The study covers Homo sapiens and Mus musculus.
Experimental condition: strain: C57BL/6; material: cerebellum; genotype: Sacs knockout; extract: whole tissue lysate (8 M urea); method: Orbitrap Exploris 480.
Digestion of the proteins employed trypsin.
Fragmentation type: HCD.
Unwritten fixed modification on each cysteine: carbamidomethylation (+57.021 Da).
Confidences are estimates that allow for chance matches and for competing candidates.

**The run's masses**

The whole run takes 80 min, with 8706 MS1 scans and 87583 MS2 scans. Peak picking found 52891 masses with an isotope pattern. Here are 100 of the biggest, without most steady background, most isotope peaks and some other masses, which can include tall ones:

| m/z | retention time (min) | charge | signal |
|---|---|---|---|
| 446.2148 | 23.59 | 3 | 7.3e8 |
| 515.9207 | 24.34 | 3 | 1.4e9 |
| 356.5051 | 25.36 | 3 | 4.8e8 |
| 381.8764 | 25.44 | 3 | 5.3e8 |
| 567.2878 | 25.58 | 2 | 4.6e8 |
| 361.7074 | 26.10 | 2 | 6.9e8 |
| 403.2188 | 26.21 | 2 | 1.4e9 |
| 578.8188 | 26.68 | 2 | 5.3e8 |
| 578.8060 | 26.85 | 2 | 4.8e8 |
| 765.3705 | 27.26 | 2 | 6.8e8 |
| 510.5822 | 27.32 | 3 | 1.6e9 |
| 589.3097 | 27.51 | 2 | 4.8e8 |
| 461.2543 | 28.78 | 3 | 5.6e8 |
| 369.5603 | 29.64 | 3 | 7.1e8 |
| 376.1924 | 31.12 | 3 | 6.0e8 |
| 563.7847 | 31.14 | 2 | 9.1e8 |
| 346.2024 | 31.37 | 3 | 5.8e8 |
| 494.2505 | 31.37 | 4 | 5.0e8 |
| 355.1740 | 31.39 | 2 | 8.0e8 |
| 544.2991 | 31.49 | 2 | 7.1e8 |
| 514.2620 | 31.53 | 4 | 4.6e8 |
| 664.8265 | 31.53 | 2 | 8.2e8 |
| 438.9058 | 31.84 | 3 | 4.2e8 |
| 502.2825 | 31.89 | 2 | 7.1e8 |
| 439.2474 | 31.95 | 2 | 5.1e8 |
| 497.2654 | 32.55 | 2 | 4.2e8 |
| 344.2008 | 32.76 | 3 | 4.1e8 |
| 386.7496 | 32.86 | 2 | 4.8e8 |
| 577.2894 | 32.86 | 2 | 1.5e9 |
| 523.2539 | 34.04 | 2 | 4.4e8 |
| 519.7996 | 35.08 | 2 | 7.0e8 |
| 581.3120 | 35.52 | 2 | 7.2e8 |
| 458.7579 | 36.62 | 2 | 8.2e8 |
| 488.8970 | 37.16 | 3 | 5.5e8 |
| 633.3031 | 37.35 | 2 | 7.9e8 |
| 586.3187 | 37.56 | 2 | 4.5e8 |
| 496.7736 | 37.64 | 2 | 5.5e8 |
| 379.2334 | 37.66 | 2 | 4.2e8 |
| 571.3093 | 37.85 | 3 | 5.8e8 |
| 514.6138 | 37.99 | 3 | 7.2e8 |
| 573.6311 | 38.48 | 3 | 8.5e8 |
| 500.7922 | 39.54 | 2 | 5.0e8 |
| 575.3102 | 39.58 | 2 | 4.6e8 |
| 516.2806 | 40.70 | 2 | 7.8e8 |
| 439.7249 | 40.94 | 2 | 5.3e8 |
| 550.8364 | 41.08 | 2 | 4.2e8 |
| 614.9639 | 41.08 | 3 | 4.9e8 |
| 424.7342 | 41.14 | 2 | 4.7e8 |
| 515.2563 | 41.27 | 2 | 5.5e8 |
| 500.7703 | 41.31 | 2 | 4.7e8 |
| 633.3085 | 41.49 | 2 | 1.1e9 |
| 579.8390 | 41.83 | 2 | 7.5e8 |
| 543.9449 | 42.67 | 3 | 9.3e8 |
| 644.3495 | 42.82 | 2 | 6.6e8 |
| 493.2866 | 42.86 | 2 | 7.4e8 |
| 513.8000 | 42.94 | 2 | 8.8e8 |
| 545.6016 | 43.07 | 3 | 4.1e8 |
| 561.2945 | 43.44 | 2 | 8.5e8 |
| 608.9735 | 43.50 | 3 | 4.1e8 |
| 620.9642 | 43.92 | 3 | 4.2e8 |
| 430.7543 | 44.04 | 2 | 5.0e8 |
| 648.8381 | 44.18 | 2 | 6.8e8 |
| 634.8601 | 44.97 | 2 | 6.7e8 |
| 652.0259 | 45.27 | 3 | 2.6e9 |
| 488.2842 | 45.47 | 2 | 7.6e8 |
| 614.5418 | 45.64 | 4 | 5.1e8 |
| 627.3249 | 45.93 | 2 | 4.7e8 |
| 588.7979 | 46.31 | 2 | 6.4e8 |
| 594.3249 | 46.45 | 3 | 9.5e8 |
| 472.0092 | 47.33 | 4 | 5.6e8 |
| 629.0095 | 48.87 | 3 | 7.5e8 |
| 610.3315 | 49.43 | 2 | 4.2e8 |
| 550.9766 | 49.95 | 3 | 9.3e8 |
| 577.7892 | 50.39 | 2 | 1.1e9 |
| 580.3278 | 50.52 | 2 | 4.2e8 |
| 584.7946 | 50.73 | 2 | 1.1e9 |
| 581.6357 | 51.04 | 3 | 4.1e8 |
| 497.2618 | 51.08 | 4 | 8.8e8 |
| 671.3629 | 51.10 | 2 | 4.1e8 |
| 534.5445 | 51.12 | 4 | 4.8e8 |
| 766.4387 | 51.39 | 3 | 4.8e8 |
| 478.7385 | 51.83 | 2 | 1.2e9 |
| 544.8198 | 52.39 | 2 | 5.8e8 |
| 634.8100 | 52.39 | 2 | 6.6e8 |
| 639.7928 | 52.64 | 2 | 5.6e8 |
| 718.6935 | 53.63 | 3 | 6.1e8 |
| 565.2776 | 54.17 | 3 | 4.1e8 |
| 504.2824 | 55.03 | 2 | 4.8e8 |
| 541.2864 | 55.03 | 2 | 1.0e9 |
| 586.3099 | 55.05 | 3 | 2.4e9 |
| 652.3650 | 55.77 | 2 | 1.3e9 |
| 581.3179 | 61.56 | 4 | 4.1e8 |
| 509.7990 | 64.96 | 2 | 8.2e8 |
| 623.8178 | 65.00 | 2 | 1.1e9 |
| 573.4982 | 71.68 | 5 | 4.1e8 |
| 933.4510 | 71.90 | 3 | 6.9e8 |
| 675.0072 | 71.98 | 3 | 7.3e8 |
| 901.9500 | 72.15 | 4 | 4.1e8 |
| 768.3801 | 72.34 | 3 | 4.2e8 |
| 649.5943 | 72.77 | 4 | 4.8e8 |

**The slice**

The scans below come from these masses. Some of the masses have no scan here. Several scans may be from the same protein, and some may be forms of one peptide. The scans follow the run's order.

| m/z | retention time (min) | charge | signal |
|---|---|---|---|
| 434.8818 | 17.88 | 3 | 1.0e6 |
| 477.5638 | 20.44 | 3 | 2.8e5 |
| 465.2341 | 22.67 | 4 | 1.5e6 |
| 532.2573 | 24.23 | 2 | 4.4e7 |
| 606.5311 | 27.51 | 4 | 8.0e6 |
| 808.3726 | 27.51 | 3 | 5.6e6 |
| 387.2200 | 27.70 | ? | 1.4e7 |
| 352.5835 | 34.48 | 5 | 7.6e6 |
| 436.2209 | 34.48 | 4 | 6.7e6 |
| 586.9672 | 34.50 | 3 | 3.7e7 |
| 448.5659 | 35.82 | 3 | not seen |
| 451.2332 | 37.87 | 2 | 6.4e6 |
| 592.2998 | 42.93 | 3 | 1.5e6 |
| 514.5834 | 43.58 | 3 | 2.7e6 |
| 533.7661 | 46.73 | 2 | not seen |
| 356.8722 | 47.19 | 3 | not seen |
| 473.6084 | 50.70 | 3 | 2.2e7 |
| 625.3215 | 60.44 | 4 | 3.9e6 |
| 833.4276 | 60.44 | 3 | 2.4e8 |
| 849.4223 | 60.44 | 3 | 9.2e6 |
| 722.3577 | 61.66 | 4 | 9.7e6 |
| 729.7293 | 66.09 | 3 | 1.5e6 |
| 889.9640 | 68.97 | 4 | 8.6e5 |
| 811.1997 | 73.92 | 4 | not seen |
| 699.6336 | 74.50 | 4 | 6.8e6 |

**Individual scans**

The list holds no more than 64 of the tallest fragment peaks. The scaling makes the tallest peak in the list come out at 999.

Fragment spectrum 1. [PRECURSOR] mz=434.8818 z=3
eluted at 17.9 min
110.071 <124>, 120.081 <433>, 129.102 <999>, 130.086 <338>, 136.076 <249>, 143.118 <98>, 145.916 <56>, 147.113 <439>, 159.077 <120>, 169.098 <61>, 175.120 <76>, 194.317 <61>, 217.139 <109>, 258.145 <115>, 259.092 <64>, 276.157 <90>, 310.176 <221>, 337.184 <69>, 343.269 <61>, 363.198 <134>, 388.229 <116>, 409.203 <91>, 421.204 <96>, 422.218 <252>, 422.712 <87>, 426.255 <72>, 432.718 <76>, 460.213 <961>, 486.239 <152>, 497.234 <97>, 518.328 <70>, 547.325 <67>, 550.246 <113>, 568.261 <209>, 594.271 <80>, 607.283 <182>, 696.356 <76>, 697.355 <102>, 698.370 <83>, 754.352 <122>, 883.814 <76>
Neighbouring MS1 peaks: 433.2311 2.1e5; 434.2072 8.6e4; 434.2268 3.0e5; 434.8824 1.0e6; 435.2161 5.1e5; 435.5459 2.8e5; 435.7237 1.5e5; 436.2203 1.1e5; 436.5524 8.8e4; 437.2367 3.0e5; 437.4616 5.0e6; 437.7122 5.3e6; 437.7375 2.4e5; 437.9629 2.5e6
Ranking:
#1 SRTDFKEEYK, 0.99
Protein: Protein piccolo (Pclo, Q9QYX7)
Identified fragments: 147.113 [y1 +K]; 310.176 [y2 +Y]; 568.261 [y4 +EE]; 696.356 [y5 +K]; 422.218 [y6^2 +F]; 460.213 [b4]; 607.283 [b5 +F]; 432.718 [b7^2 +KE]; 497.234 [b8^2 +E]; 129.102 [y1-H2O]; 130.086 [y1-NH3]; 421.204 [y3-H2O]; 550.246 [y4-H2O]; 258.145 [int(KE)]; 259.092 [int(EE)]; 120.081 [immonium F]; 136.076 [immonium Y]

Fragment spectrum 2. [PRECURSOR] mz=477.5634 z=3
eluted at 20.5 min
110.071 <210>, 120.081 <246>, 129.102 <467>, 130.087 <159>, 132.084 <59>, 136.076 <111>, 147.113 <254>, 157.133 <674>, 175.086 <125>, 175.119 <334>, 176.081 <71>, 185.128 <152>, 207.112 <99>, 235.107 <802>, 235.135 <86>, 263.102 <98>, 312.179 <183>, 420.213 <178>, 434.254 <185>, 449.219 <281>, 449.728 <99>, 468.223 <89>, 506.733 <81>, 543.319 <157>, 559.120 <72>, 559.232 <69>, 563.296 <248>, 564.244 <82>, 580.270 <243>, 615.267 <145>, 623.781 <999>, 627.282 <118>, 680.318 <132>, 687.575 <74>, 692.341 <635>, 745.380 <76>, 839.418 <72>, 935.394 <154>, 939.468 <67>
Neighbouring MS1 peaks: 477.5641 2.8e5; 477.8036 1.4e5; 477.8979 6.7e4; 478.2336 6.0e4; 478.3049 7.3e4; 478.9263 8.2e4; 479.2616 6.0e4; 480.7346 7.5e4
Ranking:
#1 ALSFDNRGEEHR, 0.99
Protein: Protein kinase C epsilon type (Prkce, P16054)
Identified fragments: 175.119 [y1 +R]; 312.179 [y2 +H]; 627.282 [y5 +GEE]; 449.219 [y7^2 +NR]; 506.733 [y8^2 +D]; 580.270 [y9^2 +F]; 623.781 [y10^2 +S]; 680.318 [y11^2 +L]; 185.128 [b2 +AL]; 615.267 [y10-NH3^2]; 157.133 [a2]; 207.112 [int(SF-CO)]; 235.107 [int(SF)]; 263.102 [int(FD)]; 110.071 [immonium H]; 120.081 [immonium F]

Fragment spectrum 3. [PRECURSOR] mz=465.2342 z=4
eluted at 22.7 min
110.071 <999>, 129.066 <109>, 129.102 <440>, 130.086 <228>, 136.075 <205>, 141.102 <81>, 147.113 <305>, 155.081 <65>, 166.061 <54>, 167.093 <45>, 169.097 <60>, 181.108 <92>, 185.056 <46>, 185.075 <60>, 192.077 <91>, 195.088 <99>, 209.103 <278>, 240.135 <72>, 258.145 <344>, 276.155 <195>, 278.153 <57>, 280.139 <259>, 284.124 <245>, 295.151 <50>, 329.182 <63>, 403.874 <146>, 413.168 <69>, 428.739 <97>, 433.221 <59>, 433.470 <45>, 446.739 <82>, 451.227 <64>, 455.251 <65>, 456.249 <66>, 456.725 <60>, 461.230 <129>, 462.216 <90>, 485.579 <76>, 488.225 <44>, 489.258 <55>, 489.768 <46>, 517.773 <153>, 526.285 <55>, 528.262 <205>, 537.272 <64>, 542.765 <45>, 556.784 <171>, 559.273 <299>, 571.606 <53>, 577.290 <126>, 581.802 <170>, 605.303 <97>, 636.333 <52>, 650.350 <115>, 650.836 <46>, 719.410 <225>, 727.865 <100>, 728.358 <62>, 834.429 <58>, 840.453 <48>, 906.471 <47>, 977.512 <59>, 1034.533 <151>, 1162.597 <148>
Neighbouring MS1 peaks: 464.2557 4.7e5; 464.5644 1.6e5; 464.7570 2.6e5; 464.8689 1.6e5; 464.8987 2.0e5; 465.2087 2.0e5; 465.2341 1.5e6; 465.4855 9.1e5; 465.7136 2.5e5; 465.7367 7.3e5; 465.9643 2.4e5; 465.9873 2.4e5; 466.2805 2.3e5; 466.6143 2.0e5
Ranking:
#1 GAGHEIREAIQHPADEK, 0.99
Protein: CYFIP-related Rac1 interactor B (Cyrib, Q921M7)
Identified fragments: 147.113 [y1 +K]; 276.155 [y2 +E]; 462.216 [y4 +AD]; 559.273 [y5 +P]; 280.139 [y5^2]; 577.290 [y15^3]; 433.221 [y15^4]; 129.066 [b2 +GA]; 461.230 [b9^2]; 1034.533 [b10 +I]; 517.773 [b10^2]; 1162.597 [b11 +Q]; 581.802 [b11^2]; 528.262 [b15^3]; 129.102 [y1-H2O]; 130.086 [y1-NH3]; 258.145 [y2-H2O]; 141.102 [int(PA-CO)]; 167.093 [int(GH-CO)]; 169.097 [int(PA)]; 195.088 [int(GH)]; 284.124 [int(PAD)]; 413.168 [int(PADE)]; 110.071 [immonium H]; 433.470 [y15^4 13C]

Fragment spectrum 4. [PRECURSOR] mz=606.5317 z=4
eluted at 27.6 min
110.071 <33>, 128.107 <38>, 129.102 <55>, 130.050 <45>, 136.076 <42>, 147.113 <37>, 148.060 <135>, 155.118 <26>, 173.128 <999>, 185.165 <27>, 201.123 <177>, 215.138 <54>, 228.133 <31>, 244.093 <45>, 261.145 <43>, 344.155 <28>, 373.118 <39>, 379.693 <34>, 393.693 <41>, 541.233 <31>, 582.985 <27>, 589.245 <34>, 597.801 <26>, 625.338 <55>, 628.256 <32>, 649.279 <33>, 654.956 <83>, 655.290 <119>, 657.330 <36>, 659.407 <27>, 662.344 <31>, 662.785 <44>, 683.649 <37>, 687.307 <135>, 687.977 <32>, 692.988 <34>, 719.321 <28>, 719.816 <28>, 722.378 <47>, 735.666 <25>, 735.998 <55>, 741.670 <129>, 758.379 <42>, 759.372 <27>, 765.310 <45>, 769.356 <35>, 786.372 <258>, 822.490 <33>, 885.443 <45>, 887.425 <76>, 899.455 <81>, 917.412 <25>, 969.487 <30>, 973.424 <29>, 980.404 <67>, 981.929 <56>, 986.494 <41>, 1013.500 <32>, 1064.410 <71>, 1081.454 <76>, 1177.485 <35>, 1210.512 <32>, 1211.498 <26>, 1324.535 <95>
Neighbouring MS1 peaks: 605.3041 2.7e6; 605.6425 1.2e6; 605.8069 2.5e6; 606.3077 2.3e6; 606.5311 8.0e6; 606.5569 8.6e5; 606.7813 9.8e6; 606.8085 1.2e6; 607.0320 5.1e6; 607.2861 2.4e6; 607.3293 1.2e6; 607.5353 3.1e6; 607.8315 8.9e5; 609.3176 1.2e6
Ranking:
#1 TVETRDGQVINETSQHHDDLE, 0.99
Protein: Vimentin (Vim, P20152)
Identified fragments: 148.060 [y1 +E]; 261.145 [y2 +L]; 628.256 [y5 +HDD]; 765.310 [y6 +H]; 980.404 [y8 +SQ]; 1081.454 [y9 +T]; 541.233 [y9^2]; 1210.512 [y10 +E]; 1324.535 [y11 +N]; 662.785 [y11^2]; 719.321 [y12^2 +I]; 741.670 [y19^3]; 201.123 [b2 +TV]; 759.372 [b7]; 887.425 [b8 +Q]; 986.494 [b9 +V]; 130.050 [y1-H2O]; 1064.410 [y9-NH3]; 173.128 [a2]; 228.133 [int(QV)]; 244.093 [int(NE)]; 110.071 [immonium H]; 719.816 [y12^2 13C]

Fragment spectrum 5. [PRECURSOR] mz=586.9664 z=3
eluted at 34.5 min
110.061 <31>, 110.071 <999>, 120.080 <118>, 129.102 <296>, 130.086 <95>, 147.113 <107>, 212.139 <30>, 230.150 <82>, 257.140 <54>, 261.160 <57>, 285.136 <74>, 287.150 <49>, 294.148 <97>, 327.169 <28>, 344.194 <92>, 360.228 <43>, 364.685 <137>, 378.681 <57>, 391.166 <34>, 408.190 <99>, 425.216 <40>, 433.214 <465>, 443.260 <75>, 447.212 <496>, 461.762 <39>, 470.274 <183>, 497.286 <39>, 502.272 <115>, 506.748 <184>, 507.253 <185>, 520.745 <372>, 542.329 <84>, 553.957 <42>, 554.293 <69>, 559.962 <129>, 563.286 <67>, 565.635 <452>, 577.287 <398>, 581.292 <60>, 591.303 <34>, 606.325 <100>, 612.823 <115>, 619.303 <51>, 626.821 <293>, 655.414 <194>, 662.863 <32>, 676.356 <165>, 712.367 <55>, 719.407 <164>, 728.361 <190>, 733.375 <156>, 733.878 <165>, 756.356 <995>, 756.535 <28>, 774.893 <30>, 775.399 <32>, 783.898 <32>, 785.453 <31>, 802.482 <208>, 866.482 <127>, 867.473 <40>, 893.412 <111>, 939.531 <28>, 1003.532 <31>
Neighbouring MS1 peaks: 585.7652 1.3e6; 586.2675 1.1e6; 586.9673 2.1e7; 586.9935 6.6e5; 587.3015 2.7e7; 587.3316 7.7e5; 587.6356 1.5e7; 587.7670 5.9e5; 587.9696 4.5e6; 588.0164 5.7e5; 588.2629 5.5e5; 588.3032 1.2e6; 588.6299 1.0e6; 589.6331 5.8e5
Ranking:
#1 FREWHHFLVVNM(+15.99)K, 0.99
Protein: Phosphatidylethanolamine-binding protein 1 (Pebp1, P70296)
Identified fragments: 147.113 [y1 +K]; 294.148 [y2 +M(+15.99)]; 408.190 [y3 +N]; 507.253 [y4 +V]; 606.325 [y5 +V]; 719.407 [y6 +L]; 866.482 [y7 +F]; 1003.532 [y8 +H]; 502.272 [y8^2]; 728.361 [y11^2 +EWH]; 433.214 [b3 +FRE]; 619.303 [b4 +W]; 756.356 [b5 +H]; 378.681 [b5^2]; 893.412 [b6 +H]; 447.212 [b6^2]; 520.745 [b7^2 +F]; 577.287 [b8^2 +L]; 626.821 [b9^2 +V]; 676.356 [b10^2 +V]; 733.375 [b11^2 +N]; 129.102 [y1-H2O]; 130.086 [y1-NH3]; 230.150 [y2-CH4SO]; 344.194 [y3-CH4SO]; 391.166 [y3-NH3]; 443.260 [y4-CH4SO]; 542.329 [y5-CH4SO]; 655.414 [y6-CH4SO]; 802.482 [y7-CH4SO]; 470.274 [y8-CH4SO^2]; 287.150 [b2-NH3]; 591.303 [a4]; 565.635 [precursor-CH4SO^3]; 581.292 [precursor-NH3^3]; 257.140 [int(HF-CO)]; 261.160 [int(FL)]; 285.136 [int(HF)]; 360.228 [int(FLV)]; 497.286 [int(HFLV)]; 110.071 [immonium H]; 120.080 [immonium F]; 733.878 [b11^2 13C]

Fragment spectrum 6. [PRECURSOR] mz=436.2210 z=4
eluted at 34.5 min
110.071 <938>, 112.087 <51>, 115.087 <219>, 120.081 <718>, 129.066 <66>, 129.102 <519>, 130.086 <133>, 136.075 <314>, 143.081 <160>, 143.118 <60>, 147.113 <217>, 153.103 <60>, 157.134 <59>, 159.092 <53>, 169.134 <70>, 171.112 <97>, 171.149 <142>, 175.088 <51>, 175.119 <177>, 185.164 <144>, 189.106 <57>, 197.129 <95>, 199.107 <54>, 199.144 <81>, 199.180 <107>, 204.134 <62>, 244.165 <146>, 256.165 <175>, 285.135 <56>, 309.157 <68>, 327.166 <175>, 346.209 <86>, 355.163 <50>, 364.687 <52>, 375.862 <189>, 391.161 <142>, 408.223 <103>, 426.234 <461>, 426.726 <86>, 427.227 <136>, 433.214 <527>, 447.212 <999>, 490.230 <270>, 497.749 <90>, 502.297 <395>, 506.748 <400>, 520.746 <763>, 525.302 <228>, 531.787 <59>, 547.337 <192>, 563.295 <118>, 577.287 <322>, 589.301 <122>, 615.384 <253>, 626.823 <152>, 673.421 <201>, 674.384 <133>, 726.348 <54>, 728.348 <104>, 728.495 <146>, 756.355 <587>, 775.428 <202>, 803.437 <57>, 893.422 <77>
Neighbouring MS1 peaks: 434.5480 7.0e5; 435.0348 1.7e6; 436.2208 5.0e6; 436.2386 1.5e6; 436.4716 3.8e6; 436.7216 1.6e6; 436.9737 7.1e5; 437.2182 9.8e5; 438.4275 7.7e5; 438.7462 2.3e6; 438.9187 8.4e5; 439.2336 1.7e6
Relative to scan 5, this peptide measures about 17.02 Da lighter. Recurring here: scan 5's b3, b5, b6, b6^2, b7^2, b8^2, b9^2 and y1. Shifted by that mass: that scan's y3 to 391.161, y4 to 490.230, y5 to 589.301.
Ranking:
#1 FREWHHFLVVN(-17.03)M(+15.99)K, 0.75
Protein: Phosphatidylethanolamine-binding protein 1 (Pebp1, P70296), if the peptide is right
Identified fragments: 147.113 [y1 +K]; 391.161 [y3 +N(-17.03)M(+15.99)]; 490.230 [y4 +V]; 589.301 [y5 +V]; 433.214 [b3 +FRE]; 756.355 [b5 +WH]; 893.422 [b6 +H]; 447.212 [b6^2]; 520.746 [b7^2 +F]; 577.287 [b8^2 +L]; 626.823 [b9^2 +V]; 129.102 [y1-H2O]; 130.086 [y1-NH3]; 327.166 [y3-CH4SO]; 426.234 [y4-CH4SO]; 525.302 [y5-CH4SO]; 171.149 [int(VV-CO)]; 199.144 [int(VV)]; 285.135 [int(HF)]; 110.071 [immonium H]; 112.087 [immonium R-NH3]; 120.081 [immonium F]; 159.092 [immonium W]

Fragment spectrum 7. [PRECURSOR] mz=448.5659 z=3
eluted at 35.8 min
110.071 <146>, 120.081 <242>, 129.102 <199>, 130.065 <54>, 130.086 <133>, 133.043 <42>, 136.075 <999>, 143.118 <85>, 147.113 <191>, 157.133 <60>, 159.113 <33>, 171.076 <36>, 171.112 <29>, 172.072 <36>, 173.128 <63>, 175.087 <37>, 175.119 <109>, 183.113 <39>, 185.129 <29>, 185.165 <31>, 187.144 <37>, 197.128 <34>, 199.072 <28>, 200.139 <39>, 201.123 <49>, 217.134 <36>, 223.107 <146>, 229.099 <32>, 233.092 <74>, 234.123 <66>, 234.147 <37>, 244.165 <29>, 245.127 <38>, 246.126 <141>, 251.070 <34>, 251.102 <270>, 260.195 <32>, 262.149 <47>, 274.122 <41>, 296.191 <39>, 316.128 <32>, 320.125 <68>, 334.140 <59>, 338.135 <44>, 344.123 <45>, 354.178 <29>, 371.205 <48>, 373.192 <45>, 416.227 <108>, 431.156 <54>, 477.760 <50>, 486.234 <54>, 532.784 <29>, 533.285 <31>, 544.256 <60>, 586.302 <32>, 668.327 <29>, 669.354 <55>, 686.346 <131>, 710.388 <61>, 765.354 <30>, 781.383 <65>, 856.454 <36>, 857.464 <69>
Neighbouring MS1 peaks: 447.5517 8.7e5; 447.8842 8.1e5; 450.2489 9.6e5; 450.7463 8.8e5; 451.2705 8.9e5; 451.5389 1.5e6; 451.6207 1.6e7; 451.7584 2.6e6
Ranking:
#1 CLVNGLSLDHSK isolated at M+1, 0.90
Identified fragments: 147.113 [y1 +K]; 234.147 [y2 +S]; 371.205 [y3 +H]; 486.234 [y4 +D]; 686.346 [y6 +SL]; 856.454 [y8 +GL]; 274.122 [b2 +CL]; 373.192 [b3 +V]; 544.256 [b5 +NG]; 857.464 [b8 +LSL]; 129.102 [y1-H2O]; 130.086 [y1-NH3]; 354.178 [y3-NH3]; 668.327 [y6-H2O]; 133.043 [a1]; 246.126 [a2]; 110.071 [immonium H]

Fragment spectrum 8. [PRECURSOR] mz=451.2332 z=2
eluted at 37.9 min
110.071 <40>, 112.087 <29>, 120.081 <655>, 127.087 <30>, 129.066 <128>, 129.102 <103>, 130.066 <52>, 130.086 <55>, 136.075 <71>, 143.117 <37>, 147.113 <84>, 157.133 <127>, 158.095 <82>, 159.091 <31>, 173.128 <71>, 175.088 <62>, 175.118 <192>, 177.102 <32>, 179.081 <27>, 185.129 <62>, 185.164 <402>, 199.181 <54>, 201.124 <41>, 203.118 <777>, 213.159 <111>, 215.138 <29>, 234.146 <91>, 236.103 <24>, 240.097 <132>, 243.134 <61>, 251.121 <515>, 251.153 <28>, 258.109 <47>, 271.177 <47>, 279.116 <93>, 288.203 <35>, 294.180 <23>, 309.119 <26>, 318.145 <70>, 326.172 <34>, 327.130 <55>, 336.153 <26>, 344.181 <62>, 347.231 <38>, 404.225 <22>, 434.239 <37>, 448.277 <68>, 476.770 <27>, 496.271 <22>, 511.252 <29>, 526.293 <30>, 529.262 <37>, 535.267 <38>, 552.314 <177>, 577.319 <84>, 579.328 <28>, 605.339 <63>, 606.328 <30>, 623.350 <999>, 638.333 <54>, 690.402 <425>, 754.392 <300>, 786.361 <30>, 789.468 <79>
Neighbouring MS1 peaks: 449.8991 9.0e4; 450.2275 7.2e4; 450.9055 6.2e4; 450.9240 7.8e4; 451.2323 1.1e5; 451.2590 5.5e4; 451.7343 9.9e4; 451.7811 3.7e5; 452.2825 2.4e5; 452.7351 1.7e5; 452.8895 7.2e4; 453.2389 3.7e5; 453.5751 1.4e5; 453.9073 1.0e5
Ranking:
#1 FMATYLR, 0.99
Protein: Protein kinase C epsilon type (Prkce, P16054) (or a close relative)
Identified fragments: 175.118 [y1 +R]; 288.203 [y2 +L]; 552.314 [y4 +TY]; 623.350 [y5 +A]; 754.392 [y6 +M]; 279.116 [b2 +FM]; 271.177 [y2-NH3]; 434.239 [y3-NH3]; 605.339 [y5-H2O]; 606.328 [y5-NH3]; 251.121 [a2]; 318.145 [int(ATY-H2O)]; 336.153 [int(ATY)]; 112.087 [immonium R-NH3]; 120.081 [immonium F]; 136.075 [immonium Y]

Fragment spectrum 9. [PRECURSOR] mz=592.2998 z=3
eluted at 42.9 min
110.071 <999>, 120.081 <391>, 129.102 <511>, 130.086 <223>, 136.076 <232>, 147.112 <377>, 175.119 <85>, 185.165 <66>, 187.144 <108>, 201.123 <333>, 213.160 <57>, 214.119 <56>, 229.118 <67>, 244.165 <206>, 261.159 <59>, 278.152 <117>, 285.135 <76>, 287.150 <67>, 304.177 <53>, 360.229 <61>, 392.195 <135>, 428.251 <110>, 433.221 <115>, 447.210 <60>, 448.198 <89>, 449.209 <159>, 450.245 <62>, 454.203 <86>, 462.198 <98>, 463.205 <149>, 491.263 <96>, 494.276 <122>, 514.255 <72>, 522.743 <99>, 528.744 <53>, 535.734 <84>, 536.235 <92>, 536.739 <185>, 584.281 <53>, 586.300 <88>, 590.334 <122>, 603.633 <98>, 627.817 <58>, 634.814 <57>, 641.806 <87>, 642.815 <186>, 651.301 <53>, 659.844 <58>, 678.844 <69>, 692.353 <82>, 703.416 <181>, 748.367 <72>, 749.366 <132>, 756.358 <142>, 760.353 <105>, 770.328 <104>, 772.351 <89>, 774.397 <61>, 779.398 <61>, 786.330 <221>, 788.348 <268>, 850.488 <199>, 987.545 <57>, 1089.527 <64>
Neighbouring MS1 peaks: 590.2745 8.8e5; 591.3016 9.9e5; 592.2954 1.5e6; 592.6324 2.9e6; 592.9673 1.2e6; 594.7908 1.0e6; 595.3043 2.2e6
Ranking:
#1 YREW(+15.99)HHFLVVNMK, 0.55
#2 YREWH(+15.99)HFLVVNMK, 0.15
Protein: Phosphatidylethanolamine-binding protein 1 (PEBP1, P30086, Homo sapiens) (or a close relative), if the peptide is right
Identified fragments, assuming the first: 147.112 [y1 +K]; 278.152 [y2 +M]; 392.195 [y3 +N]; 491.263 [y4 +V]; 590.334 [y5 +V]; 703.416 [y6 +L]; 850.488 [y7 +F]; 987.545 [y8 +H]; 494.276 [y8^2]; 449.209 [b3 +YRE]; 788.348 [b5 +W(+15.99)H]; 463.205 [b6^2 +H]; 536.739 [b7^2 +F]; 642.815 [b9^2 +LV]; 692.353 [b10^2 +V]; 749.366 [b11^2 +N]; 129.102 [y1-H2O]; 130.086 [y1-NH3]; 770.328 [b5-H2O]; 454.203 [b6-H2O^2]; 584.281 [b8-H2O^2]; 760.353 [a5]; 586.300 [precursor-H2O^3]; 185.165 [int(LV-CO)]; 213.160 [int(LV)]; 214.119 [int(VN)]; 261.159 [int(FL)]; 285.135 [int(HF)]; 360.229 [int(FLV)]; 110.071 [immonium H]; 120.081 [immonium F]; 136.076 [immonium Y]

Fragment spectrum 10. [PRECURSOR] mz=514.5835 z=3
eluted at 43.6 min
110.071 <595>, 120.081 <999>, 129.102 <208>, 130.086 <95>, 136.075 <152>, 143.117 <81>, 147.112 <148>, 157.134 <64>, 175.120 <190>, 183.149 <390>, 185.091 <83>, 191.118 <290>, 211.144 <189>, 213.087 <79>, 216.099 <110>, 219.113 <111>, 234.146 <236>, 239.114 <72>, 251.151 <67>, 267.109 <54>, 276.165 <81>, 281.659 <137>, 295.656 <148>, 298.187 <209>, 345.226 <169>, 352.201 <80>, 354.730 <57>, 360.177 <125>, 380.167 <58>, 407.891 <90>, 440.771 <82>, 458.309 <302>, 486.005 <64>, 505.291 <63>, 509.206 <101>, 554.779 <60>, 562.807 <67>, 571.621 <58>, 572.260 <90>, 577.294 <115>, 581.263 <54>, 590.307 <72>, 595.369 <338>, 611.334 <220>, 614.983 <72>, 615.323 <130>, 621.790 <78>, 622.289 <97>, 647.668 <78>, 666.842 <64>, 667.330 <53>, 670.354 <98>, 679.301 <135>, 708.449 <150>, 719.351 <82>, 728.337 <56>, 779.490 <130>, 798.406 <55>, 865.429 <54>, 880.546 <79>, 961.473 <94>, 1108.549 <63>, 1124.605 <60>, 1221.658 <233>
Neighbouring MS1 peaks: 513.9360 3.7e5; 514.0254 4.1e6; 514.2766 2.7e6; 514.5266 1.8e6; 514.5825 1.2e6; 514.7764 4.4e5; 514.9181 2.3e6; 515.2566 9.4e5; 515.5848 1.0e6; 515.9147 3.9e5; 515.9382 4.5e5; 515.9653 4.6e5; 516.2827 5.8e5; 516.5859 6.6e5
Ranking:
#1 FATNFYQHLADSK, 0.99
Protein: Antithrombin-III (Serpinc1, P32261)
Identified fragments: 147.112 [y1 +K]; 234.146 [y2 +S]; 670.354 [y6]; 798.406 [y7 +Q]; 961.473 [y8 +Y]; 1108.549 [y9 +F]; 554.779 [y9^2]; 219.113 [b2 +FA]; 581.263 [b5 +TNF]; 129.102 [y1-H2O]; 130.086 [y1-NH3]; 191.118 [a2]; 110.071 [immonium H]; 120.081 [immonium F]; 136.075 [immonium Y]
Another precursor seems to contribute: IPLANGHEPDETALHLAVR (4+), giving 175.120 [y1]; 211.144 [b2]; 345.226 [y3]; 458.309 [y4]; 595.369 [y5]; 708.449 [y6]; 779.490 [y7]; 1124.605 [y10]; 1221.658 [y11]

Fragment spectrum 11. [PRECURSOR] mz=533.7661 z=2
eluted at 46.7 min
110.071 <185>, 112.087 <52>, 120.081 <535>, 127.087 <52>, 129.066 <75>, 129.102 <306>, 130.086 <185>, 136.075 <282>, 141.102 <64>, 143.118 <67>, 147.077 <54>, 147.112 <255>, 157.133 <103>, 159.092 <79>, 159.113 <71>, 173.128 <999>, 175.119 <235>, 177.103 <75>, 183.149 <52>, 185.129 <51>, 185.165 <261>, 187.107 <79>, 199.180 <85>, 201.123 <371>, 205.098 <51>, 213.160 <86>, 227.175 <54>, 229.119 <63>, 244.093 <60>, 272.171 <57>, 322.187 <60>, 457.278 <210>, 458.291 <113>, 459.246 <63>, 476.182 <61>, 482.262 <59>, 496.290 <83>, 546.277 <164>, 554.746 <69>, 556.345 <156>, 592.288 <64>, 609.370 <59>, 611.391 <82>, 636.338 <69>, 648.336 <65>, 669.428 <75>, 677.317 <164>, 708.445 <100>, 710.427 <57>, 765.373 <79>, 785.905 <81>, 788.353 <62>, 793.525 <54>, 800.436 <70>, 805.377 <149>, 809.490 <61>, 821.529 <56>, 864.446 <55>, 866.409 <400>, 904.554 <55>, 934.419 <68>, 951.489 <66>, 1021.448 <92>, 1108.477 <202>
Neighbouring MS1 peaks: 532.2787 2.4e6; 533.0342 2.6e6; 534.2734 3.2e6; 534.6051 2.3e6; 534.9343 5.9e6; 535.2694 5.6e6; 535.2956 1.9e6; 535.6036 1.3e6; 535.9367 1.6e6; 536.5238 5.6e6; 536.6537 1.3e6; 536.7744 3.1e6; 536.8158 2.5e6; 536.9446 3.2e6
Ranking:
#1 SISMEQLMK, 0.90
Protein: Protein piccolo (Pclo, Q9QYX7)
Identified fragments: 147.112 [y1 +K]; 648.336 [y5]; 866.409 [y7 +SM]; 201.123 [b2 +SI]; 129.102 [y1-H2O]; 130.086 [y1-NH3]; 173.128 [a2]; 476.182 [int(SMEQ)]

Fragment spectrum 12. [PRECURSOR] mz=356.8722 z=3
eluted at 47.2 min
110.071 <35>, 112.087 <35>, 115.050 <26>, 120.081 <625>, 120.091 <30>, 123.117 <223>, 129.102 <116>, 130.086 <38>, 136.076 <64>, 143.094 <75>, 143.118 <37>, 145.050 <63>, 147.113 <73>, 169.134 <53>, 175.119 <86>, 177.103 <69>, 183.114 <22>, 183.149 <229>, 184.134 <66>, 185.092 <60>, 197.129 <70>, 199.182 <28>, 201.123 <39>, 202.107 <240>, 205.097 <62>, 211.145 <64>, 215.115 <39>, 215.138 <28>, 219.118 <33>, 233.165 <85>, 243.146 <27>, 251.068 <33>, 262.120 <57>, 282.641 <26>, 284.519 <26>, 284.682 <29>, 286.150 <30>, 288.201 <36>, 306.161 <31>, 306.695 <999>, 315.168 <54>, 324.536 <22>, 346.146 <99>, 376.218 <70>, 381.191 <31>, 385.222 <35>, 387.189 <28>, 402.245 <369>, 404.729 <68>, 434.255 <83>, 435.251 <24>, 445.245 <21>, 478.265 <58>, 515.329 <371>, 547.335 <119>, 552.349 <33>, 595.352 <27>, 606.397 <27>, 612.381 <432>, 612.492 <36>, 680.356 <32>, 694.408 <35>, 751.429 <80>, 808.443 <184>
Ranking:
#1 IFGGFLMRK, 0.99
Protein: Acyl-coenzyme A thioesterase 9, mitochondrial (Acot9, Q9R0X4) (or a close relative)
Identified fragments: 147.113 [y1 +K]; 434.255 [y3 +MR]; 547.335 [y4 +L]; 694.408 [y5 +F]; 751.429 [y6 +G]; 376.218 [y6^2]; 808.443 [y7 +G]; 404.729 [y7^2]; 478.265 [y8^2 +F]; 129.102 [y1-H2O]; 130.086 [y1-NH3]; 233.165 [a2]; 262.120 [int(FGG)]; 112.087 [immonium R-NH3]; 120.081 [immonium F]

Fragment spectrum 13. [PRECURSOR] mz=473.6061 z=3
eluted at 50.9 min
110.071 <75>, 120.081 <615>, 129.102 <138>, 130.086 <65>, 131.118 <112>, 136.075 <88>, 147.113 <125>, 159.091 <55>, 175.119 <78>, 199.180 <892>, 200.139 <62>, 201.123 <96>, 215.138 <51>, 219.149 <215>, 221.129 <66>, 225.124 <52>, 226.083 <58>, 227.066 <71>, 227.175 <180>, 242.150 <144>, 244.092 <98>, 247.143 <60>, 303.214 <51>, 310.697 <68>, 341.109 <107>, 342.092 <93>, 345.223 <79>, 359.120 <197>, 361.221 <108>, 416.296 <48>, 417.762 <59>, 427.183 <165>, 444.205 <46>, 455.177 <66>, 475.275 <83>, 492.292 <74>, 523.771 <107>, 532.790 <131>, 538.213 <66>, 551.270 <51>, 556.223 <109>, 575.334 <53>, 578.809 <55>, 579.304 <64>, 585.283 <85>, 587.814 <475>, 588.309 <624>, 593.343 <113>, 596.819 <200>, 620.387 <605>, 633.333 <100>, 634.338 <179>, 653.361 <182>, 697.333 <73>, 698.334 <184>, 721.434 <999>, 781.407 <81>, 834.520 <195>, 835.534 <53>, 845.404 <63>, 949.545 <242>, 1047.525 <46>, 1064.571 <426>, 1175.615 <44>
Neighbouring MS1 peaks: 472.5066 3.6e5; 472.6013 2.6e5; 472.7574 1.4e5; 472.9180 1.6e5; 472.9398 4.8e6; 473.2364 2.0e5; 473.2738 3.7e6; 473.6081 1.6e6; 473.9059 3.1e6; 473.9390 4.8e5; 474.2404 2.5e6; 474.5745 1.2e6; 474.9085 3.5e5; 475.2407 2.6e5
Ranking:
#1 LLQDDITFGLRK, 0.99
Protein: Protein piccolo (Pclo, Q9QYX7)
Identified fragments: 147.113 [y1 +K]; 303.214 [y2 +R]; 416.296 [y3 +L]; 620.387 [y5 +FG]; 310.697 [y5^2]; 721.434 [y6 +T]; 361.221 [y6^2]; 834.520 [y7 +I]; 417.762 [y7^2]; 949.545 [y8 +D]; 475.275 [y8^2]; 1064.571 [y9 +D]; 532.790 [y9^2]; 596.819 [y10^2 +Q]; 653.361 [y11^2 +L]; 227.175 [b2 +LL]; 585.283 [b5 +QDD]; 129.102 [y1-H2O]; 130.086 [y1-NH3]; 200.139 [y3-NH3^2]; 587.814 [y10-H2O^2]; 588.309 [y10-NH3^2]; 781.407 [b7-H2O]; 199.180 [a2]; 215.138 [int(IT)]; 242.150 [int(LQ)]; 244.092 [int(QD)]; 359.120 [int(QDD)]; 120.081 [immonium F]

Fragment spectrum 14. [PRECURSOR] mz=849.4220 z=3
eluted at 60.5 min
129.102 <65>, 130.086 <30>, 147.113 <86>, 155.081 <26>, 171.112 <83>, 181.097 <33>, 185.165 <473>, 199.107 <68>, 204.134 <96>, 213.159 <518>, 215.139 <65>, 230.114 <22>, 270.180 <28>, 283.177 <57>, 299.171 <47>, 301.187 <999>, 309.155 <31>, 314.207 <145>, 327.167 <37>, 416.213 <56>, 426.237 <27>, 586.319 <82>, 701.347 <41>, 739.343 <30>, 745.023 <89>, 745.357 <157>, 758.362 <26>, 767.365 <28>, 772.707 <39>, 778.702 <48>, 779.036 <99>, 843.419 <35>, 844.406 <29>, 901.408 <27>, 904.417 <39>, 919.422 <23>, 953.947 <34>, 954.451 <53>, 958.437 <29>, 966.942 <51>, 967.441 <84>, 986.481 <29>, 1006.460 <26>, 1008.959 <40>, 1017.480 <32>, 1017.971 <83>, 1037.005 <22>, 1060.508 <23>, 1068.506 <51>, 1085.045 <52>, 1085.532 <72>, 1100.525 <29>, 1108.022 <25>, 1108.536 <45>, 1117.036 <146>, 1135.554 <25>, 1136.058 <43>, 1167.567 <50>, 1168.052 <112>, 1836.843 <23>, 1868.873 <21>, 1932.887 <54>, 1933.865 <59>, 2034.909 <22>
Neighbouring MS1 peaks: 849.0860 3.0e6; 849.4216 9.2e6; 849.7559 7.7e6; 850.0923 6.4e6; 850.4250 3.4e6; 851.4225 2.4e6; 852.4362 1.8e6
Ranking:
#1 VLTPTQVM(+15.99)NRPSSISW(+31.99)DGLDPGK, 0.85
#2 VLTPTQVMNRP(+15.99)SSISW(+31.99)DGLDPGK, 0.05
Protein: Phosphatidylethanolamine-binding protein 1 (Pebp1, P70296)
Identified fragments, assuming the first: 147.113 [y1 +K]; 204.134 [y2 +G]; 301.187 [y3 +P]; 416.213 [y4 +D]; 586.319 [y6 +GL]; 701.347 [y7 +D]; 919.422 [y8 +W(+31.99)]; 904.417 [y16^2]; 953.947 [y17^2 +V]; 1017.971 [y18^2 +Q]; 1068.506 [y19^2 +T]; 1117.036 [y20^2 +P]; 745.023 [y20^3]; 778.702 [y21^3 +T]; 213.159 [b2 +VL]; 314.207 [b3 +T]; 129.102 [y1-H2O]; 130.086 [y1-NH3]; 283.177 [y3-H2O]; 901.408 [y8-H2O]; 1108.022 [y20-H2O^2]; 185.165 [a2]; 843.419 [precursor-H2O^3]; 155.081 [int(PG)]; 171.112 [int(GL)]; 181.097 [int(TP-H2O)]; 199.107 [int(TP)]; 215.139 [int(LT)]; 230.114 [int(TQ)]; 309.155 [int(PTQ-H2O)]; 327.167 [int(PTQ)]; 426.237 [int(PTQV)]; 745.357 [y20^3 13C]; 779.036 [y21^3 13C]; 954.451 [y17^2 13C]

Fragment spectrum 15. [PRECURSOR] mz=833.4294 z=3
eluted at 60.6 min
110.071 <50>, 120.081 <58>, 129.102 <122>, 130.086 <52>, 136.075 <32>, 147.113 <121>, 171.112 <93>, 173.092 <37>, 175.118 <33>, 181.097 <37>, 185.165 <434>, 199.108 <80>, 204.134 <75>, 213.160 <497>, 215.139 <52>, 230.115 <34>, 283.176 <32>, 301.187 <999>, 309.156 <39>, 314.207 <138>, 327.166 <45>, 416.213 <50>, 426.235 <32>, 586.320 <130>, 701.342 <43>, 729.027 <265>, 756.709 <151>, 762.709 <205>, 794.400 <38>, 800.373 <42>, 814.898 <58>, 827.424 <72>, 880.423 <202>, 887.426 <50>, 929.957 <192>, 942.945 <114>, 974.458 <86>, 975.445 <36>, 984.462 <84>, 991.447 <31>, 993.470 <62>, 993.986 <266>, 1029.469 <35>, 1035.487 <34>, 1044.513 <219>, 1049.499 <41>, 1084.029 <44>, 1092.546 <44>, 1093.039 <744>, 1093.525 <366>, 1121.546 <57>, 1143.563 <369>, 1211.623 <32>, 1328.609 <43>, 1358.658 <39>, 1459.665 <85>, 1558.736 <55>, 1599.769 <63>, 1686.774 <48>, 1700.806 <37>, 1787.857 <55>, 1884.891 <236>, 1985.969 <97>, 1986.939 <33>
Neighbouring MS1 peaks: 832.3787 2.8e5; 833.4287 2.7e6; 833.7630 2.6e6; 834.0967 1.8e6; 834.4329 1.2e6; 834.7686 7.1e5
Relative to scan 14, the neutral mass is about 47.98 Da lighter. Shared peaks include that scan's b2, b3, y1, y2, y3, y4, y6 and y7. Moved by the same mass, divided by the ion's charge: that scan's y16^2 to 880.423, y17^2 to 929.957, y18^2 to 993.986, y19^2 to 1044.513, y20^2 to 1093.039.
Ranking:
#1 VLTPTQVMNRPSSISWDGLDPGK, 0.99
Protein: Phosphatidylethanolamine-binding protein 1 (Pebp1, P70296)
Identified fragments: 147.113 [y1 +K]; 204.134 [y2 +G]; 301.187 [y3 +P]; 416.213 [y4 +D]; 586.320 [y6 +GL]; 701.342 [y7 +D]; 887.426 [y8 +W]; 974.458 [y9 +S]; 1358.658 [y13]; 814.898 [y15^2 +NR]; 880.423 [y16^2 +M]; 929.957 [y17^2 +V]; 993.986 [y18^2 +Q]; 1044.513 [y19^2 +T]; 1093.039 [y20^2 +P]; 729.027 [y20^3]; 1143.563 [y21^2 +T]; 762.709 [y21^3]; 213.160 [b2 +VL]; 314.207 [b3 +T]; 129.102 [y1-H2O]; 130.086 [y1-NH3]; 283.176 [y3-H2O]; 1084.029 [y20-H2O^2]; 185.165 [a2]; 827.424 [precursor-H2O^3]; 171.112 [int(GL)]; 181.097 [int(TP-H2O)]; 199.108 [int(TP)]; 215.139 [int(LT)]; 230.115 [int(TQ)]; 309.156 [int(PTQ-H2O)]; 327.166 [int(PTQ)]; 426.235 [int(PTQV)]

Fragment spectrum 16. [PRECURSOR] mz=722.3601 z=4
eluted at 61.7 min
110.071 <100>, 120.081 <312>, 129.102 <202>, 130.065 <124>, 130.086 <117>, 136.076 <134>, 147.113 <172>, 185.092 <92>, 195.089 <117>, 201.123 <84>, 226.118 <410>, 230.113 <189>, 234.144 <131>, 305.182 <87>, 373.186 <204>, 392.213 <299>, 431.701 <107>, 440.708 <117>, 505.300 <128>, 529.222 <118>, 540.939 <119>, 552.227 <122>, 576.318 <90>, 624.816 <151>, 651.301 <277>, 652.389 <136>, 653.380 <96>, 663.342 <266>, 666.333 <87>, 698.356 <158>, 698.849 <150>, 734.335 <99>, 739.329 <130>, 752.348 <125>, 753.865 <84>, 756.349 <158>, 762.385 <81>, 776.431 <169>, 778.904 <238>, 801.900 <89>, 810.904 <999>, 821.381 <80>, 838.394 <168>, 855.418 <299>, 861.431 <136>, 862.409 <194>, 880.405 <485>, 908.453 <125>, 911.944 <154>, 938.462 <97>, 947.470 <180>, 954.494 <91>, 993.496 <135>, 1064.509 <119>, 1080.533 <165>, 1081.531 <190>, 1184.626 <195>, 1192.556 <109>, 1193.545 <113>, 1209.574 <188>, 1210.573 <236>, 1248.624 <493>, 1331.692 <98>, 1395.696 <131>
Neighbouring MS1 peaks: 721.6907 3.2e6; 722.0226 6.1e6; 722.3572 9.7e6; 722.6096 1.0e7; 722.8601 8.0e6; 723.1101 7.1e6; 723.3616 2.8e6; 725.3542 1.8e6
Ranking:
#1 GHNGWVTQIATTPQFPDM(+15.99)ILSASRDK, 0.99
Protein: Small ribosomal subunit protein RACK1 (Rack1, P68040)
Identified fragments: 147.113 [y1 +K]; 576.318 [y5]; 663.342 [y6 +S]; 776.431 [y7 +L]; 1248.624 [y11]; 624.816 [y11^2]; 1395.696 [y12 +F]; 698.356 [y12^2]; 762.385 [y13^2 +Q]; 810.904 [y14^2 +P]; 540.939 [y14^3]; 861.431 [y15^2 +T]; 911.944 [y16^2 +T]; 947.470 [y17^2 +A]; 195.089 [b2 +GH]; 552.227 [b5 +NGW]; 651.301 [b6 +V]; 752.348 [b7 +T]; 880.405 [b8 +Q]; 440.708 [b8^2]; 993.496 [b9 +I]; 129.102 [y1-H2O]; 130.086 [y1-NH3]; 1184.626 [y11-CH4SO]; 1331.692 [y12-CH4SO]; 753.865 [y13-NH3^2]; 778.904 [y14-CH4SO^2]; 801.900 [y14-H2O^2]; 938.462 [y17-H2O^2]; 734.335 [b7-H2O]; 862.409 [b8-H2O]; 431.701 [b8-H2O^2]; 201.123 [int(VT)]; 226.118 [int(PQ)]; 230.113 [int(TQ)]; 373.186 [int(PQF)]; 110.071 [immonium H]; 120.081 [immonium F]

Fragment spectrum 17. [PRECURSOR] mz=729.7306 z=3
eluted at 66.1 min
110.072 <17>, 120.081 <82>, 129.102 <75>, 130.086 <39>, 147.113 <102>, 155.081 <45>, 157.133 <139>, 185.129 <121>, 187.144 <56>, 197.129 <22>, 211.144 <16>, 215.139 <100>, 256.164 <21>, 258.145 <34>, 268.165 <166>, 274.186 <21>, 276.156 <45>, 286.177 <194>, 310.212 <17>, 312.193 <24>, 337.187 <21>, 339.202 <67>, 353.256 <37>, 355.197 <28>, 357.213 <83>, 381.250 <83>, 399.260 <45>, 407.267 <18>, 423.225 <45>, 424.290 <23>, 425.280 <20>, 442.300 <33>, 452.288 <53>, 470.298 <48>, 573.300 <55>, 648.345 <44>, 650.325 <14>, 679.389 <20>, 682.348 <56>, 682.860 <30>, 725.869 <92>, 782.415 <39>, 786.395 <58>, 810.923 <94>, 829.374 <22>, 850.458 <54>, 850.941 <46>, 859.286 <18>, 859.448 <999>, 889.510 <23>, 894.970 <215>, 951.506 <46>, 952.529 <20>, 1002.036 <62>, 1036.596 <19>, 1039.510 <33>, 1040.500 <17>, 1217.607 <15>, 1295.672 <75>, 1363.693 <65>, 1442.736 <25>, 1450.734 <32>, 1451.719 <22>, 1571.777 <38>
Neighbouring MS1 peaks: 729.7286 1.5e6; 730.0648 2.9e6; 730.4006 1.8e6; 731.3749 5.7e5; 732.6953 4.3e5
Ranking:
#1 ALTLAPGLSPARPLFGSDFEK, 0.99
Protein: Interferon regulatory factor 2-binding protein 1 (Irf2bp1, Q8R3Y8)
Identified fragments: 147.113 [y1 +K]; 276.156 [y2 +E]; 423.225 [y3 +F]; 829.374 [y7]; 1039.510 [y9 +PL]; 1363.693 [y12 +PAR]; 682.348 [y12^2]; 1450.734 [y13 +S]; 725.869 [y13^2]; 782.415 [y14^2 +L]; 810.923 [y15^2 +G]; 859.448 [y16^2 +P]; 894.970 [y17^2 +A]; 951.506 [y18^2 +L]; 1002.036 [y19^2 +T]; 185.129 [b2 +AL]; 286.177 [b3 +T]; 399.260 [b4 +L]; 470.298 [b5 +A]; 129.102 [y1-H2O]; 130.086 [y1-NH3]; 258.145 [y2-H2O]; 850.941 [y16-NH3^2]; 268.165 [b3-H2O]; 381.250 [b4-H2O]; 452.288 [b5-H2O]; 157.133 [a2]; 442.300 [a5]; 155.081 [int(PG)]; 187.144 [int(LT-CO)]; 197.129 [int(LT-H2O)]; 211.144 [int(PL)]; 215.139 [int(LT)]; 339.202 [int(LAPG)]; 355.197 [int(PGLS)]; 120.081 [immonium F]

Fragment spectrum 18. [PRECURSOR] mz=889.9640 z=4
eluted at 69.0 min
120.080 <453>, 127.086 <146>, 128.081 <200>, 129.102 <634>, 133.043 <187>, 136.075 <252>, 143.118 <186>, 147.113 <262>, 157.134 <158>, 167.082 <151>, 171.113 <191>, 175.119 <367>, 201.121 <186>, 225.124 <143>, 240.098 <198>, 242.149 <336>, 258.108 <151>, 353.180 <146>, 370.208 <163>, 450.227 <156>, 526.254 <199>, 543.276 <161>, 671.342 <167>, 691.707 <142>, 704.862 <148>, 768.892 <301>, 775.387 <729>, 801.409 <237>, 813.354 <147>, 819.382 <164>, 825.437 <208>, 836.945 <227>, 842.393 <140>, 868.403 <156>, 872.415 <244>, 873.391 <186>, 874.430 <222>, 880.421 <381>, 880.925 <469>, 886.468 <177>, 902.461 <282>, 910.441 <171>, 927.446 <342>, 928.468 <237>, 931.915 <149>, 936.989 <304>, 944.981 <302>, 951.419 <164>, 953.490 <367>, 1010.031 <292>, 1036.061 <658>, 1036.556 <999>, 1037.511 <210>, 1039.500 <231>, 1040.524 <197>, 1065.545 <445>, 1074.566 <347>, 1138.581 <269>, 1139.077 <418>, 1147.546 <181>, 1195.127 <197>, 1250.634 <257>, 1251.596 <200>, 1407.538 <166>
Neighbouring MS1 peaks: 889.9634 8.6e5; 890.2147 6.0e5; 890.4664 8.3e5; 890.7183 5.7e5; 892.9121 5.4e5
Ranking:
#1 QETLAQQQLQLEQIQQLQQQLHQQLEEQK, 0.99
Protein: Protein piccolo (Pclo, Q9QYX7)
Identified fragments: 147.113 [y1 +K]; 902.461 [y7]; 1039.500 [y8 +H]; 704.862 [y11^2 +QQL]; 768.892 [y12^2 +Q]; 825.437 [y13^2 +L]; 953.490 [y15^2 +QQ]; 1010.031 [y16^2 +I]; 1138.581 [y18^2 +EQ]; 1195.127 [y19^2 +L]; 258.108 [b2 +QE]; 543.276 [b5 +TLA]; 671.342 [b6 +Q]; 927.446 [b8 +QQ]; 1040.524 [b9 +L]; 129.102 [y1-H2O]; 944.981 [y15-NH3^2]; 1065.545 [y17-NH3^2]; 1250.634 [y20-NH3^2]; 240.098 [b2-H2O]; 526.254 [b5-NH3]; 370.208 [int(QQL)]; 1139.077 [y18^2 13C]

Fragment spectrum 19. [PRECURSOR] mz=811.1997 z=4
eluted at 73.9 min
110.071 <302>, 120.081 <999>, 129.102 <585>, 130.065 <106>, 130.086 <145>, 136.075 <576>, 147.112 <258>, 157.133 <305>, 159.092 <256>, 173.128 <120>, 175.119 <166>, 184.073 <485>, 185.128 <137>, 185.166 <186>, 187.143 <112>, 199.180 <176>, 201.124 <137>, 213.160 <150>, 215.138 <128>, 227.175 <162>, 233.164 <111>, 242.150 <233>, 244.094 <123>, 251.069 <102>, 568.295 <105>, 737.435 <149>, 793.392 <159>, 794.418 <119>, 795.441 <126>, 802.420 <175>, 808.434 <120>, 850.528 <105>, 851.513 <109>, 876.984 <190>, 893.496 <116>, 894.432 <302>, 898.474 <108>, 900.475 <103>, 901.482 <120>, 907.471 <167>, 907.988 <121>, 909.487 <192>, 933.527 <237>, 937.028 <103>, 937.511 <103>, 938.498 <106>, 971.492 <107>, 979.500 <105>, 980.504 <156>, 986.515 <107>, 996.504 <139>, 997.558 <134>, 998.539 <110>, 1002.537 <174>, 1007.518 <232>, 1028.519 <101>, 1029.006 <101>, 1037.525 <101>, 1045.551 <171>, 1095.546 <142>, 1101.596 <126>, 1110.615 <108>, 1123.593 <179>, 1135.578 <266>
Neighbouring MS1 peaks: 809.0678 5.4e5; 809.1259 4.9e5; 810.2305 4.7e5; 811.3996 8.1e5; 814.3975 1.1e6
Ranking:
#1 TASHPITGEIQLQINYDLGNLIIHILQAR, 0.90
Protein: Protein piccolo (Pclo, Q9QYX7)
Identified fragments: 175.119 [y1 +R]; 737.435 [y6]; 850.528 [y7 +I]; 876.984 [y15^2]; 933.527 [y16^2 +I]; 997.558 [y17^2 +Q]; 894.432 [b9]; 1007.518 [b10 +I]; 1135.578 [b11 +Q]; 568.295 [b11^2]; 802.420 [b15^2]; 110.071 [immonium H]; 136.075 [immonium Y]

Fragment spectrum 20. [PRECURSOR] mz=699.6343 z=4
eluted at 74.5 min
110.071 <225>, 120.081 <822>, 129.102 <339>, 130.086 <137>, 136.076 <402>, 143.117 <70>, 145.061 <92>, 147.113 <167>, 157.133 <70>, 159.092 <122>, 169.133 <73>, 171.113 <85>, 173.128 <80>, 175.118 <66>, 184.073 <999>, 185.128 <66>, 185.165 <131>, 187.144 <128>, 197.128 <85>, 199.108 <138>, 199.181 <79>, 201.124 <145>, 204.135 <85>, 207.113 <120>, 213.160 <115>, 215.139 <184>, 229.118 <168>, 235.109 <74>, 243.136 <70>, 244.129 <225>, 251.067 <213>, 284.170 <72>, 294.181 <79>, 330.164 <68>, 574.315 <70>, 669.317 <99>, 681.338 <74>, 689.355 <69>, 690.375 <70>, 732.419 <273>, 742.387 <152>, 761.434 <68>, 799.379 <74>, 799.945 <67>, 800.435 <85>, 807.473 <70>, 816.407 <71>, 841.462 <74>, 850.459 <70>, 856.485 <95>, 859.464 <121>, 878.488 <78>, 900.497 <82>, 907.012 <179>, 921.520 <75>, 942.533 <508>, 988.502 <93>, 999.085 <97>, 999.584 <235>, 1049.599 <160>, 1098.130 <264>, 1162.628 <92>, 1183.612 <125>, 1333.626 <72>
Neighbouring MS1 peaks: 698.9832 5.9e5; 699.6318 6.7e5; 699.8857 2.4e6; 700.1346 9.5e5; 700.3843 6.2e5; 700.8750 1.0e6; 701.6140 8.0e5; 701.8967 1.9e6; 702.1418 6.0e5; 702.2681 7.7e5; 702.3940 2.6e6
Ranking:
#1 SGVLDEPTIATILREVLEGLEYLHK, 0.99
Protein: Serine/threonine-protein kinase OSR1 (Oxsr1, Q6P9R2)
Identified fragments: 147.113 [y1 +K]; 284.170 [y2 +H]; 689.355 [y5 +EYL]; 859.464 [y7 +GL]; 988.502 [y8 +E]; 799.945 [y13^2]; 856.485 [y14^2 +I]; 907.012 [y15^2 +T]; 942.533 [y16^2 +A]; 999.085 [y17^2 +I]; 1049.599 [y18^2 +T]; 1098.130 [y19^2 +P]; 732.419 [y19^3]; 1162.628 [y20^2 +E]; 145.061 [b2 +SG]; 244.129 [b3 +V]; 799.379 [b8]; 129.102 [y1-H2O]; 130.086 [y1-NH3]; 841.462 [y7-H2O]; 110.071 [immonium H]; 136.076 [immonium Y]

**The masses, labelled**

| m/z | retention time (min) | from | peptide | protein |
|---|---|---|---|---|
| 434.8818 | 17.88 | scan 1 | SRTDFKEEYK | Pclo |
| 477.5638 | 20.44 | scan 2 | ALSFDNRGEEHR | Prkce |
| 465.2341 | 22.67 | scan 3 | GAGHEIREAIQHPADEK | Cyrib |
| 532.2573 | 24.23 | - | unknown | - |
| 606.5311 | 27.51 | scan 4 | TVETRDGQVINETSQHHDDLE | Vim |
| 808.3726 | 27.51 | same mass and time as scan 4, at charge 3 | TVETRDGQVINETSQHHDDLE | Vim |
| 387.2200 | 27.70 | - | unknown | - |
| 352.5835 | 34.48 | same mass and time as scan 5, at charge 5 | FREWHHFLVVNM(+15.99)K | Pebp1 |
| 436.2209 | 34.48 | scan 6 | FREWHHFLVVN(-17.03)M(+15.99)K (uncertain) | Pebp1, if the peptide is right |
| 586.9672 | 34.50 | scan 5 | FREWHHFLVVNM(+15.99)K | Pebp1 |
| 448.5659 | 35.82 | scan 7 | CLVNGLSLDHSK isolated at M+1 | - |
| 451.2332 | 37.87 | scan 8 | FMATYLR | Prkce (or a close relative) |
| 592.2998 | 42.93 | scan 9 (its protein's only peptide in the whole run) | YREW(+15.99)HHFLVVNMK (uncertain) | PEBP1 (or a close relative), if the peptide is right (rests on one peptide) |
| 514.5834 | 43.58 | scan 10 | FATNFYQHLADSK | Serpinc1 |
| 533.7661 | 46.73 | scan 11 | SISMEQLMK | Pclo |
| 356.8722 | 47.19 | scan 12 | IFGGFLMRK | Acot9 (or a close relative) |
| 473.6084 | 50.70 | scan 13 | LLQDDITFGLRK | Pclo |
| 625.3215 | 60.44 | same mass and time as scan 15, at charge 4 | VLTPTQVMNRPSSISWDGLDPGK | Pebp1 |
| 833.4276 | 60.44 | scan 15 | VLTPTQVMNRPSSISWDGLDPGK | Pebp1 |
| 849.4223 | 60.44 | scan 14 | VLTPTQVM(+15.99)NRPSSISW(+31.99)DGLDPGK (site uncertain) | Pebp1 |
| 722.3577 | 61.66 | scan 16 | GHNGWVTQIATTPQFPDM(+15.99)ILSASRDK | Rack1 |
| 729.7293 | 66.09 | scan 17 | ALTLAPGLSPARPLFGSDFEK | Irf2bp1 |
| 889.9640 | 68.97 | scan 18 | QETLAQQQLQLEQIQQLQQQLHQQLEEQK | Pclo |
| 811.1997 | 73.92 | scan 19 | TASHPITGEIQLQINYDLGNLIIHILQAR | Pclo |
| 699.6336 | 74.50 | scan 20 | SGVLDEPTIATILREVLEGLEYLHK | Oxsr1 |

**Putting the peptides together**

- Scans 1, 11, 13, 18 and 19: 5 peptides of Protein piccolo (Pclo, Q9QYX7). These scans cover residues 137-146, 3212-3240, 4164-4175, 4617-4645 and 4704-4712 of its 5068 residues.
- Scans 2 and 8: 2 peptides of Protein kinase C epsilon type (Prkce, P16054). These scans cover residues 172-178 and 366-377 of its 737 residues. 1 of the peptides could also come from a close relative.
- Scans 5, 14 and 15: 2 peptides of Phosphatidylethanolamine-binding protein 1 (Pebp1, P70296). These scans cover residues 40-62 and 81-93 of its 187 residues. Scan 6 may belong here too.